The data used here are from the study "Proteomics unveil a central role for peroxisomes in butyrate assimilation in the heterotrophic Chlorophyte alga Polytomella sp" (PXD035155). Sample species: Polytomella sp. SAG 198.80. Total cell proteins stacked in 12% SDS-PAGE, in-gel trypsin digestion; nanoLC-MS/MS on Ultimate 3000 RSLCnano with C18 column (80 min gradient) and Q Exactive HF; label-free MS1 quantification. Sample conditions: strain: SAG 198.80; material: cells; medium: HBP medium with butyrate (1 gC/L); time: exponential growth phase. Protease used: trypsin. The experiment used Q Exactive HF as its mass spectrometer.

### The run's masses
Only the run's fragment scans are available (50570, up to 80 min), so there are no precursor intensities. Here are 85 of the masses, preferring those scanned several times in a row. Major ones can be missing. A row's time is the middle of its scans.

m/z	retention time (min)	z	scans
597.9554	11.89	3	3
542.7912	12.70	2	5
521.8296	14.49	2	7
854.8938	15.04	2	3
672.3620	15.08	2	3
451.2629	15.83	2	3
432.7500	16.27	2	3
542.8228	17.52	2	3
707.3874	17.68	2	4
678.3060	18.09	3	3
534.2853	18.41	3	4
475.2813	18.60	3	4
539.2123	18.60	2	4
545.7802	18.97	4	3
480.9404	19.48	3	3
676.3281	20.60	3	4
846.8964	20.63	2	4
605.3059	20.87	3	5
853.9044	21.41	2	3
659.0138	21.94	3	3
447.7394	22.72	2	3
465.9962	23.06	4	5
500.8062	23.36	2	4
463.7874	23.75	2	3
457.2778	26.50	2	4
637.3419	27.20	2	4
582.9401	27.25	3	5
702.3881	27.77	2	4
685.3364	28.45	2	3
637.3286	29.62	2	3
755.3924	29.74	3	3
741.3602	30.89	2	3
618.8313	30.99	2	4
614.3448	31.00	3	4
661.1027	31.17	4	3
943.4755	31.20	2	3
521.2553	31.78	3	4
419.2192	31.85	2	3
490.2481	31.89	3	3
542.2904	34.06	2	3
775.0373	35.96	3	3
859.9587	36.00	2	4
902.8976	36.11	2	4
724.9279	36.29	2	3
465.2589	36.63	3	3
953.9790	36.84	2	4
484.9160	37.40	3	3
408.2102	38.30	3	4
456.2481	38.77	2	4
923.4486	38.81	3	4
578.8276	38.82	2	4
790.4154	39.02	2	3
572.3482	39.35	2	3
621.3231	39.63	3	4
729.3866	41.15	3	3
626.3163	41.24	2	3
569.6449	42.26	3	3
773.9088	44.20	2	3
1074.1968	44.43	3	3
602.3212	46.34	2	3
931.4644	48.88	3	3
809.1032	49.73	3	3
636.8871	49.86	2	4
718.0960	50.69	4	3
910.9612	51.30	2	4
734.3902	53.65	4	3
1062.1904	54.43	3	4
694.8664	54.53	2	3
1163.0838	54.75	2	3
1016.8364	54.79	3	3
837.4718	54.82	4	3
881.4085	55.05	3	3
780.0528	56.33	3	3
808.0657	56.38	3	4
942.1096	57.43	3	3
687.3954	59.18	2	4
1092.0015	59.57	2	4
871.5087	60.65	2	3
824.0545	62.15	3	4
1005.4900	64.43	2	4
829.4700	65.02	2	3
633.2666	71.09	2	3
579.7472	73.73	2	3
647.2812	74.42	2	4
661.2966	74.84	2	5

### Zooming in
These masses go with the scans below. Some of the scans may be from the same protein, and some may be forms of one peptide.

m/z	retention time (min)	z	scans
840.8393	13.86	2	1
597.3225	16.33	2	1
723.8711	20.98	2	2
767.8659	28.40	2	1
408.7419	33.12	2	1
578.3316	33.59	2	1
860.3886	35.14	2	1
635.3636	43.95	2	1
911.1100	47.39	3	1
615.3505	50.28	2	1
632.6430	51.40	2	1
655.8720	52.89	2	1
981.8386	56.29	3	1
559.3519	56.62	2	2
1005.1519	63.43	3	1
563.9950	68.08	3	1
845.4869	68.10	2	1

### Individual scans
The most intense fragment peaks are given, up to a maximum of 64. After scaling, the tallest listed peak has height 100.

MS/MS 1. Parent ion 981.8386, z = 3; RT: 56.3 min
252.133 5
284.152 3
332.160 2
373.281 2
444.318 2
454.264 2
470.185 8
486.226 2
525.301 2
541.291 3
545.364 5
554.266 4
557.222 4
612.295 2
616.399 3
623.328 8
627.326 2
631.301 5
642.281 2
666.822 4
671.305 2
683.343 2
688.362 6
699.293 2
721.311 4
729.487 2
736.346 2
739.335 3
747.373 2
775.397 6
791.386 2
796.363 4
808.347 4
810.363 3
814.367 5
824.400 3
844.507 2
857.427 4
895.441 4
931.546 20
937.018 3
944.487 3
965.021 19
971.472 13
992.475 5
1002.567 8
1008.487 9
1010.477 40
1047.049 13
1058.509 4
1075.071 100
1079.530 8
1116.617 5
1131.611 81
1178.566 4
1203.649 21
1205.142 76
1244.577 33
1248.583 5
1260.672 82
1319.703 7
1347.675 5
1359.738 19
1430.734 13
Sequence: AYPVSGLSPDAADPATAVGSNASDLATALLK - confident, 99%
From: Small ribosomal subunit protein uS10 domain-containing protein (PPAR00522_LOCUS13514, A0A7S0V288, Polytomella parva)
Peaks accounted for: {"b3": 332.160, "y3": 373.281, "y4": 444.318, "PVSGL internal": 454.264, "PDAAD internal": 470.185, "PVSGLS internal": 541.291, "y5": 545.364, "y6": 616.399, "b7": 688.362, "y7": 729.487, "b8": 775.397, "y8": 844.507, "y9": 931.546, "y10": 1002.567, "b11": 1058.509, "y11": 1116.617, "y12": 1203.649, "b13": 1244.577, "y13": 1260.672, "y14": 1359.738}

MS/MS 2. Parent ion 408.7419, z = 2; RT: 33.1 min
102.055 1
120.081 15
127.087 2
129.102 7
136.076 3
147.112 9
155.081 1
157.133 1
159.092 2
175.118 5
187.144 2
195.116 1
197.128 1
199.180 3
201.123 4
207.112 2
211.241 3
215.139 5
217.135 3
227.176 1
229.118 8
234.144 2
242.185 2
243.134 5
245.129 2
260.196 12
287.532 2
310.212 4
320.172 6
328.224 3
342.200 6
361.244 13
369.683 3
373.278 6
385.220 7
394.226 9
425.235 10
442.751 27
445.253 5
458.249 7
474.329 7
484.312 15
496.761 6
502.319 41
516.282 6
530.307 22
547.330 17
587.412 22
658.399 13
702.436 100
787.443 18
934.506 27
Sequence: NDITLLK - fairly confident, 90%
From: Chymotrypsinogen B (P00767, Bos taurus), a common contaminant
Peaks accounted for: {"y1-H2O": 129.102, "y1": 147.112, "y2-H2O": 242.185, "y2": 260.196, "ITL-H2O internal": 310.212, "ITL internal": 328.224, "y3": 373.278, "y4": 474.329, "y5": 587.412, "y6": 702.436}

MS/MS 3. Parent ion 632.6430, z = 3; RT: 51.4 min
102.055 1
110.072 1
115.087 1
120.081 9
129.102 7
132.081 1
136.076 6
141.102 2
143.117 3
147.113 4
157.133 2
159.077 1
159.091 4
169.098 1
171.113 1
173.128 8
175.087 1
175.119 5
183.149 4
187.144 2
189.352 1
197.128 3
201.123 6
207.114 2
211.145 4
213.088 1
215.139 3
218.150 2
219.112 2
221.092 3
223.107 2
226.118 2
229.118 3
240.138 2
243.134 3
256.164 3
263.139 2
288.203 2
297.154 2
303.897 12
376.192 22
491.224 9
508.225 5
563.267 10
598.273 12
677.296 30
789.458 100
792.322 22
Sequence: SIADKLFDTLDWDGSGR - fairly confident, 90%
From: EF-hand domain-containing protein (PPAR00522_LOCUS5958, A0A7S0URI0, Polytomella parva)
Peaks accounted for: {"immonium F": 120.081, "immonium W": 159.091, "a2": 173.128, "y1": 175.119, "b2": 201.123, "y4": 376.192, "y5": 491.224, "y6": 677.296, "y7": 792.322}

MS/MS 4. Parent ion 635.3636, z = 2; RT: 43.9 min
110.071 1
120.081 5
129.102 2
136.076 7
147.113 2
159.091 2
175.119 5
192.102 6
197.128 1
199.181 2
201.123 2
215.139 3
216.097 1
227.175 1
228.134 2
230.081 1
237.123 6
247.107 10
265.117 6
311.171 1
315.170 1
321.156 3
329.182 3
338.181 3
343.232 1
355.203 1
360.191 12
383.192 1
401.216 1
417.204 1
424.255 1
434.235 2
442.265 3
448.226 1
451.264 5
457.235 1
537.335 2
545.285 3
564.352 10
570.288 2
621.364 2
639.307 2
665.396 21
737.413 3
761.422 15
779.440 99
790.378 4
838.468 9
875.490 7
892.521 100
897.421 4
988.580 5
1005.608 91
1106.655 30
Sequence: YTLLNTIIYR - confident, 99%
From: Uncharacterized protein (PPAR00522_LOCUS13289, A0A7S0YIE0, Polytomella parva)
Peaks accounted for: {"immonium Y": 136.076, "y1": 175.119, "TL-H2O internal": 197.128, "LL-CO internal": 199.181, "TL internal": 215.139, "NT internal": 216.097, "LL internal": 227.175, "LN internal": 228.134, "a2": 237.123, "b2-H2O": 247.107, "b2": 265.117, "LNT-H2O internal": 311.171, "y2-NH3": 321.156, "LNT internal": 329.182, "y2": 338.181, "b3-H2O": 360.191, "y3-NH3": 434.235, "TLLN internal": 442.265, "y3": 451.264, "y4": 564.352, "y5": 665.396, "y6-H2O": 761.422, "y6": 779.440, "y7-NH3": 875.490, "y7": 892.521, "y8-NH3": 988.580, "y8": 1005.608, "y9": 1106.655}

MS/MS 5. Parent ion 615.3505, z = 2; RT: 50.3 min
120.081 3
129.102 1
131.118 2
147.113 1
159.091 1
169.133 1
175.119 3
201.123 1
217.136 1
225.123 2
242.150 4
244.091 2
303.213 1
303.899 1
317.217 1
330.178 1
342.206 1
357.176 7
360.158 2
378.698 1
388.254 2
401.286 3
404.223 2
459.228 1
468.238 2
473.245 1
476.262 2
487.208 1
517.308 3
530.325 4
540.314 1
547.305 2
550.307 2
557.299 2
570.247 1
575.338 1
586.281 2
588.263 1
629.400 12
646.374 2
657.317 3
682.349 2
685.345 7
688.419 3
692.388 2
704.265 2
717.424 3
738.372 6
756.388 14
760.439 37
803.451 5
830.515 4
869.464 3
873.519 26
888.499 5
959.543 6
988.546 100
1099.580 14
Sequence: LQDIMVELLR - confident, 99%
From: Nitroreductase domain-containing protein (PPAR00522_LOCUS6584, A0A7S0UZA5, Polytomella parva)
Peaks accounted for: {"y1": 175.119, "b2-NH3": 225.123, "b2": 242.150, "QD internal": 244.091, "b3": 357.176, "DIM internal": 360.158, "y3": 401.286, "DIMV internal": 459.228, "IMVE internal": 473.245, "y4": 530.325, "y5": 629.400, "b6-H2O": 682.349, "y6": 760.439, "y7": 873.519, "y8": 988.546, "y9-NH3": 1099.580}

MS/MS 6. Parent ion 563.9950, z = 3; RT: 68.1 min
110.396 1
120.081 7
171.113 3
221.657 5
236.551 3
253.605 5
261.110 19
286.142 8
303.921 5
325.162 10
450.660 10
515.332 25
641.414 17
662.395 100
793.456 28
Sequence: VAAFLAAVDAVFLNLR - tentative, 60%
From: Small ribosomal subunit protein uS10 domain-containing protein (PPAR00522_LOCUS13514, A0A7S0V288, Polytomella parva), if the peptide is right
Peaks accounted for: {"immonium F": 120.081, "b2": 171.113, "AVD internal": 286.142, "y4": 515.332, "y5": 662.395}

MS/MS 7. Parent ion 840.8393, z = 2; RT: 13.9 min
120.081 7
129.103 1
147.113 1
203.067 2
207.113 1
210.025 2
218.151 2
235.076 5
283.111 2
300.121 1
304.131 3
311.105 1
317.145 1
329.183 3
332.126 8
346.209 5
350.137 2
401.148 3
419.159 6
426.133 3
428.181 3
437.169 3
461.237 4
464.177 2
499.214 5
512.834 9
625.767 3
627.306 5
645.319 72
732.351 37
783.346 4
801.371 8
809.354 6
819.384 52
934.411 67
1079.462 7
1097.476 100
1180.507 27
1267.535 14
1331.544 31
Sequence: DSFSM[Oxidation]YDSSPSDQAK - confident, 99%
From: Protein FAM136A (PPAR00522_LOCUS8518, A0A7S0UU73, Polytomella parva)
Peaks accounted for: {"immonium F": 120.081, "y1-H2O": 129.103, "y1": 147.113, "b2": 203.067, "y2": 218.151, "SM[Oxidation] internal": 235.076, "M[Oxidation]Y-CO internal": 283.111, "PSD internal": 300.121, "M[Oxidation]Y internal": 311.105, "y3-NH3": 329.183, "b3-H2O": 332.126, "y3": 346.209, "b3": 350.137, "b4-H2O": 419.159, "M[Oxidation]YD internal": 426.133, "PSDQ internal": 428.181, "b4": 437.169, "y4": 461.237, "PSDQA internal": 499.214, "y6-H2O": 627.306, "y6": 645.319, "y7": 732.351, "y8-H2O": 801.371, "y8": 819.384, "y9": 934.411, "y10-H2O": 1079.462, "y10": 1097.476, "y11-CH4SO": 1180.507, "y12": 1331.544}

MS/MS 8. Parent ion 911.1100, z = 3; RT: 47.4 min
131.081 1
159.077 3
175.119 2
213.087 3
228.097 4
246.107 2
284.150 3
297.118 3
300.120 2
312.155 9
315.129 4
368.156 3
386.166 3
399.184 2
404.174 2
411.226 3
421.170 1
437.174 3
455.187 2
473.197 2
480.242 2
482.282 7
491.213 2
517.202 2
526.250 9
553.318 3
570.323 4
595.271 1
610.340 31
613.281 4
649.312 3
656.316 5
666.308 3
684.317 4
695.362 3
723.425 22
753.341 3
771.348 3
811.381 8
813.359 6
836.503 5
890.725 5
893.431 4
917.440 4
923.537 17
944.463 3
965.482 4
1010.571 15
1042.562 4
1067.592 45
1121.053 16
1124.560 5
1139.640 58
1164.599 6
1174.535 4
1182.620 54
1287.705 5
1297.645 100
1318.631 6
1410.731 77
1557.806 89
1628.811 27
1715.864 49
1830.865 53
Sequence: SASSASPDVVDSAFLDDGSSLLGAGHLR - confident, 99%
From: Small ribosomal subunit protein uS10 domain-containing protein (PPAR00522_LOCUS13514, A0A7S0V288, Polytomella parva)
Peaks accounted for: {"a2": 131.081, "b2": 159.077, "y1": 175.119, "PD internal": 213.087, "b3-H2O": 228.097, "b3": 246.107, "SPD internal": 300.120, "PDV internal": 312.155, "b4-H2O": 315.129, "b5-H2O": 386.166, "SPDV internal": 399.184, "b5": 404.174, "DSAF internal": 421.170, "b6-H2O": 473.197, "y4": 482.282, "b6": 491.213, "PDVVD internal": 526.250, "y5": 553.318, "y6": 610.340, "PDVVDS internal": 613.281, "y7": 723.425, "y8": 836.503, "y9": 923.537, "y19(2+)": 965.482, "y10": 1010.571, "y11": 1067.592, "y22(2+)": 1121.053, "b13": 1174.535, "y12": 1182.620, "y13": 1297.645, "y14": 1410.731, "y15": 1557.806, "y16": 1628.811, "y17": 1715.864, "y18": 1830.865}

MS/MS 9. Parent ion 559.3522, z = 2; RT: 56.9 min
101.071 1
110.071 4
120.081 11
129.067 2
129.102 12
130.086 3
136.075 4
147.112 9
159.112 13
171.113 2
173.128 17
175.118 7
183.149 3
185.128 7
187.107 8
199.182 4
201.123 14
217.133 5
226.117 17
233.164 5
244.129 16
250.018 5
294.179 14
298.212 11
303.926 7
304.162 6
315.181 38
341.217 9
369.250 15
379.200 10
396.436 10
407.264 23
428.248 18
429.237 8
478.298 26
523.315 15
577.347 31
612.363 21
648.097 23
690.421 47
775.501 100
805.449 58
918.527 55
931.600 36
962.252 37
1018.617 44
Sequence: VSGVALLALFK - confident, 99%
From: 40S ribosomal protein S23 (PPAR00522_LOCUS13621, A0A7S0V388, Polytomella parva)
Peaks accounted for: {"immonium F": 120.081, "y1-H2O": 129.102, "y1-NH3": 130.086, "y1": 147.112, "a2": 159.112, "b2": 187.107, "b3-H2O": 226.117, "b3": 244.129, "y2": 294.179, "ALL internal": 298.212, "GVAL internal": 341.217, "ALLA internal": 369.250, "y3": 407.264, "y4": 478.298, "y7": 775.501, "y9": 931.600, "y10": 1018.617}

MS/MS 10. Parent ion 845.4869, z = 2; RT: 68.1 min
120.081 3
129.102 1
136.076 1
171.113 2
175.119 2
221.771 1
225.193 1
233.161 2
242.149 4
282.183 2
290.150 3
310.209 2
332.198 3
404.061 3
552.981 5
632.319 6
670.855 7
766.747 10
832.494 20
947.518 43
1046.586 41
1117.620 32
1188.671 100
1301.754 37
Sequence: VAAFLAAVDAVFLNLR - confident, 99%
From: Small ribosomal subunit protein uS10 domain-containing protein (PPAR00522_LOCUS13514, A0A7S0V288, Polytomella parva)
Peaks accounted for: {"immonium F": 120.081, "b2": 171.113, "y1": 175.119, "b3": 242.149, "AAF internal": 290.150, "AFL internal": 332.198, "y7": 832.494, "y8": 947.518, "y9": 1046.586, "y10": 1117.620, "y11": 1188.671, "y12": 1301.754}

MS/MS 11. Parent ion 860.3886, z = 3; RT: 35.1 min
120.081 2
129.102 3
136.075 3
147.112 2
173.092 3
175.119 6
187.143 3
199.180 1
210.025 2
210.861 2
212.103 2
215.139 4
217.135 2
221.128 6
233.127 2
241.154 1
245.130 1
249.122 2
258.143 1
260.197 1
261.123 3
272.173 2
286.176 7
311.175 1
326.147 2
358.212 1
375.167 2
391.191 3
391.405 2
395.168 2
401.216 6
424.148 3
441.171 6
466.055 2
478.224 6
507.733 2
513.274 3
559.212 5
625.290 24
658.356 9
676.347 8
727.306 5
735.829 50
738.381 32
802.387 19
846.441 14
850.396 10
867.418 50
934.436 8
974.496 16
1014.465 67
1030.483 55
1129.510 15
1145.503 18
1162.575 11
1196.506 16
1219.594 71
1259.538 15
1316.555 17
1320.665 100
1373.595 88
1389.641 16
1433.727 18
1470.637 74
Sequence: unidentified

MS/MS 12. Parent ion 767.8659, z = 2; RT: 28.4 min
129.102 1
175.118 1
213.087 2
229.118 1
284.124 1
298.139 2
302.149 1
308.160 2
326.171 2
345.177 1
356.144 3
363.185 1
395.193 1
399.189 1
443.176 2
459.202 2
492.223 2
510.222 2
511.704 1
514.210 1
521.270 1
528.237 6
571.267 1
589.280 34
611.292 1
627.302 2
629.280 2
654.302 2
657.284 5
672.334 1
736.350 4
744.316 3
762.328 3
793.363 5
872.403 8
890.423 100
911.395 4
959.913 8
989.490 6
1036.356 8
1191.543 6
Sequence: ETLDSVPGFPEESK - confident, 99%
From: Uncharacterized protein (PPAR00522_LOCUS17315, A0A7S0VEA6, Polytomella parva)
Peaks accounted for: {"y1-H2O": 129.102, "b2-H2O": 213.087, "LD internal": 229.118, "PGF internal": 302.149, "b3-H2O": 326.171, "y3-H2O": 345.177, "PEE internal": 356.144, "y3": 363.185, "PEES internal": 443.176, "b4": 459.202, "y4": 492.223, "y5-H2O": 571.267, "y5": 589.280, "b6-H2O": 627.302, "PGFPEE internal": 657.284, "y6": 736.350, "y7": 793.363, "y8-H2O": 872.403, "y8": 890.423, "y9": 989.490, "y11": 1191.543}

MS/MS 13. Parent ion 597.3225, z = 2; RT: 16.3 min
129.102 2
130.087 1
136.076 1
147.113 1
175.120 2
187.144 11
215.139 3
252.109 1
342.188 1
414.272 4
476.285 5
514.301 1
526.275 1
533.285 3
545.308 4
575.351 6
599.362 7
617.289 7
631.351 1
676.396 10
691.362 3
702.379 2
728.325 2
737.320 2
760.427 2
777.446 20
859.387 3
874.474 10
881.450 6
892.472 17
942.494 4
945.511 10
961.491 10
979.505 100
Sequence: TLSDTTVSTLR - confident, 99%
From: Uncharacterized protein (PPAR00522_LOCUS13289, A0A7S0YIE0, Polytomella parva)
Peaks accounted for: {"y1": 175.120, "a2": 187.144, "b2": 215.139, "y4": 476.285, "y5": 575.351, "y6": 676.396, "y7-NH3": 760.427, "y7": 777.446, "y8": 892.472, "y9-H2O": 961.491, "y9": 979.505}

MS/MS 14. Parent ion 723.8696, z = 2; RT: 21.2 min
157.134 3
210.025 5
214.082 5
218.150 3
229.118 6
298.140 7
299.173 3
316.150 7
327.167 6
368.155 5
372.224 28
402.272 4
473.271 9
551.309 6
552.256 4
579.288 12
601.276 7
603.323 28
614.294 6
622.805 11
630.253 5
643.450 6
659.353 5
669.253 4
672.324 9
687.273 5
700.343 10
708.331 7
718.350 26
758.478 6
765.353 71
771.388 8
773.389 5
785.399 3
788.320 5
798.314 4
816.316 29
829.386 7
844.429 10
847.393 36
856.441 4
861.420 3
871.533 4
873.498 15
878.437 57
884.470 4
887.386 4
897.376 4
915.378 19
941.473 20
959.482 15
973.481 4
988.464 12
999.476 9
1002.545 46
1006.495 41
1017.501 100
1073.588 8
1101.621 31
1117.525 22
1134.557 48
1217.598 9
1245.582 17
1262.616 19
Sequence: AIQQQLGEFQER - confident, 99%
From: Protein FAM136A (PPAR00522_LOCUS8518, A0A7S0UU73, Polytomella parva)
Peaks accounted for: {"a2": 157.134, "QLG internal": 299.173, "y4": 579.288, "y10-H2O(2+)": 622.805, "y5": 708.331, "y6": 765.353, "y7": 878.437, "y8": 1006.495, "y9-NH3": 1117.525, "y9": 1134.557, "y10-NH3": 1245.582, "y10": 1262.616}

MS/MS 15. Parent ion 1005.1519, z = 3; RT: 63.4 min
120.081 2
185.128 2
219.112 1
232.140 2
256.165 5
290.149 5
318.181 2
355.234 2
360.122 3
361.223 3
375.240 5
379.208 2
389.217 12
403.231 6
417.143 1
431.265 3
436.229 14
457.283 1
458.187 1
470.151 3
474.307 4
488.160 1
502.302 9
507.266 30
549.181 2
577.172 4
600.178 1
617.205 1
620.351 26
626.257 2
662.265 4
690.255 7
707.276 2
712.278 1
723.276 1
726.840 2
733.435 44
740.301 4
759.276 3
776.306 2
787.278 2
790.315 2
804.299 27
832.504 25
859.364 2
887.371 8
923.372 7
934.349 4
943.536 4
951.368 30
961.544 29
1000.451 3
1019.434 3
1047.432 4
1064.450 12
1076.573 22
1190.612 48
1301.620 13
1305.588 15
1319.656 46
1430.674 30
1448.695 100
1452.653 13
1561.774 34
Sequence: IAAFVPM[Oxidation]DGC[Carbamidomethyl]LNFIEENDEVLIAGFGR - confident, 99%
From: 40S ribosomal protein S23 (PPAR00522_LOCUS13621, A0A7S0V388, Polytomella parva)
Peaks accounted for: {"immonium F": 120.081, "b2": 185.128, "AF internal": 219.112, "y2": 232.140, "b3": 256.165, "AAF internal": 290.149, "AFV internal": 318.181, "LIAG internal": 355.234, "PM[Oxidation]D internal": 360.122, "a4": 375.240, "y3": 379.208, "AAFV internal": 389.217, "b4": 403.231, "PM[Oxidation]DG internal": 417.143, "y4": 436.229, "NDEV internal": 458.187, "a5": 474.307, "EEND internal": 488.160, "b5": 502.302, "y5": 507.266, "PM[Oxidation]DGC[Carbamidomethyl] internal": 577.172, "y6": 620.351, "PM[Oxidation]DGC[Carbamidomethyl]L internal": 690.255, "y7": 733.435, "y8": 832.504, "y9-H2O": 943.536, "y9": 961.544, "y10": 1076.573, "y11": 1190.612, "b12": 1305.588, "y12": 1319.656, "y13": 1448.695, "b13": 1452.653, "y14": 1561.774}

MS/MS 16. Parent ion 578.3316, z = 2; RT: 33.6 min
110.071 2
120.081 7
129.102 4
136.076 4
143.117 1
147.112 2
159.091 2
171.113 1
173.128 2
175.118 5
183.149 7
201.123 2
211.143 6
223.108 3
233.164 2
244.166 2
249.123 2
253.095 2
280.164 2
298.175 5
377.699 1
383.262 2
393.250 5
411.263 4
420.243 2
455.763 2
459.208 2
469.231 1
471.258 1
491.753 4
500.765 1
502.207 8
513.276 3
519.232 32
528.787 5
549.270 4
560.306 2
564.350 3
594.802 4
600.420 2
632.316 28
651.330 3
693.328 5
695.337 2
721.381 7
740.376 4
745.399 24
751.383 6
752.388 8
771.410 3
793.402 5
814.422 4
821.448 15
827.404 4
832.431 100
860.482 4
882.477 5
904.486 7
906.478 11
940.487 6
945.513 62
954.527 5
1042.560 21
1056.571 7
Sequence: IPLSIIPSC[Carbamidomethyl]R - confident, 99%
From: Uncharacterized protein (PPAR00522_LOCUS13289, A0A7S0YIE0, Polytomella parva)
Peaks accounted for: {"LS-CO internal": 173.128, "y1": 175.118, "a2": 183.149, "LS internal": 201.123, "b2": 211.143, "PLS-H2O internal": 280.164, "PLS internal": 298.175, "a4": 383.262, "b4-H2O": 393.250, "b4": 411.263, "y4-NH3": 502.207, "y9-NH3(2+)": 513.276, "y4": 519.232, "y5": 632.316, "y6": 745.399, "y7-H2O": 814.422, "y7": 832.431, "y8": 945.513, "y9": 1042.560}

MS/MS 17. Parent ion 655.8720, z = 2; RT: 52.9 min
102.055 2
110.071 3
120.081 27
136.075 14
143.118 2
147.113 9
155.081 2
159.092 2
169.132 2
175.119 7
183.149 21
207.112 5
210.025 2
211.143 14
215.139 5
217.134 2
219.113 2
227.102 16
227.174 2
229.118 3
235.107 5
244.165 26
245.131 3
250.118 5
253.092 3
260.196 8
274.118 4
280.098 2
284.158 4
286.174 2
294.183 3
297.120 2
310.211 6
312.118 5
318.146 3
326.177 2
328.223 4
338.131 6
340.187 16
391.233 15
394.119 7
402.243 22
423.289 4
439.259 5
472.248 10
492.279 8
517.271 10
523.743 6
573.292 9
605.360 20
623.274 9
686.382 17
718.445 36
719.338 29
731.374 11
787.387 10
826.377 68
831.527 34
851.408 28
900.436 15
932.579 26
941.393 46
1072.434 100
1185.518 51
Sequence: GSFSTLLLTFPK - confident, 99%
From: EF-hand domain-containing protein (PPAR00522_LOCUS5958, A0A7S0URI0, Polytomella parva)
Peaks accounted for: {"immonium F": 120.081, "y1": 147.113, "y2": 244.165, "b3-H2O": 274.118, "TLL-H2O internal": 310.211, "TLL internal": 328.223, "y3": 391.233, "y4": 492.279, "y5": 605.360, "y6": 718.445, "y7": 831.527, "y8": 932.579}

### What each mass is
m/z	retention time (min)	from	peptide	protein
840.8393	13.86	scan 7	DSFSM[Oxidation]YDSSPSDQAK	Protein FAM136A (A0A7S0UU73)
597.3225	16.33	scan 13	TLSDTTVSTLR	Uncharacterized protein (A0A7S0YIE0)
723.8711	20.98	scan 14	AIQQQLGEFQER	Protein FAM136A (A0A7S0UU73)
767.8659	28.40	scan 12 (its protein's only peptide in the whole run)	ETLDSVPGFPEESK	Uncharacterized protein (A0A7S0VEA6) (rests on one peptide)
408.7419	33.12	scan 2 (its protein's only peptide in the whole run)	NDITLLK	Chymotrypsinogen B (P00767) of Bos taurus, a contaminant (rests on one peptide)
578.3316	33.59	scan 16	IPLSIIPSC[Carbamidomethyl]R	Uncharacterized protein (A0A7S0YIE0)
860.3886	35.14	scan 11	unknown	-
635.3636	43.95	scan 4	YTLLNTIIYR	Uncharacterized protein (A0A7S0YIE0)
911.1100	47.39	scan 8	SASSASPDVVDSAFLDDGSSLLGAGHLR	Small ribosomal subunit protein uS10 domain-containing protein (A0A7S0V288)
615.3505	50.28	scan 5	LQDIMVELLR	Nitroreductase domain-containing protein (A0A7S0UZA5)
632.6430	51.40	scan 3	SIADKLFDTLDWDGSGR	EF-hand domain-containing protein (A0A7S0URI0)
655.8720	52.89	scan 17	GSFSTLLLTFPK	EF-hand domain-containing protein (A0A7S0URI0)
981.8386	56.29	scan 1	AYPVSGLSPDAADPATAVGSNASDLATALLK	Small ribosomal subunit protein uS10 domain-containing protein (A0A7S0V288)
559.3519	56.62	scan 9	VSGVALLALFK	40S ribosomal protein S23 (A0A7S0V388)
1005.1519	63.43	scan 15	IAAFVPM[Oxidation]DGC[Carbamidomethyl]LNFIEENDEVLIAGFGR	40S ribosomal protein S23 (A0A7S0V388)
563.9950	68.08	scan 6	VAAFLAAVDAVFLNLR (uncertain)	Small ribosomal subunit protein uS10 domain-containing protein (A0A7S0V288), if the peptide is right
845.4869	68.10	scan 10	VAAFLAAVDAVFLNLR	Small ribosomal subunit protein uS10 domain-containing protein (A0A7S0V288)

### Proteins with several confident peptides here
- Scans 1, 8 and 10: 3 peptides of Small ribosomal subunit protein uS10 domain-containing protein (PPAR00522_LOCUS13514, A0A7S0V288, Polytomella parva). These scans cover residues 268-295, 368-398 and 442-457 of its 558 residues. Scan 6 may belong here too.
- Scans 3 and 17: 2 peptides of EF-hand domain-containing protein (PPAR00522_LOCUS5958, A0A7S0URI0, Polytomella parva). These scans cover residues 38-49 and 181-197 of its 235 residues.
- Scans 4, 13 and 16: 3 peptides of Uncharacterized protein (PPAR00522_LOCUS13289, A0A7S0YIE0, Polytomella parva). These scans cover residues 98-108, 198-207 and 210-219 of its 307 residues.
- Scans 7 and 14: 2 peptides of Protein FAM136A (PPAR00522_LOCUS8518, A0A7S0UU73, Polytomella parva). These scans cover residues 68-79 and 93-107 of its 141 residues.
- Scans 9 and 15: 2 peptides of 40S ribosomal protein S23 (PPAR00522_LOCUS13621, A0A7S0V388, Polytomella parva). These scans cover residues 80-106 and 124-134 of its 142 residues.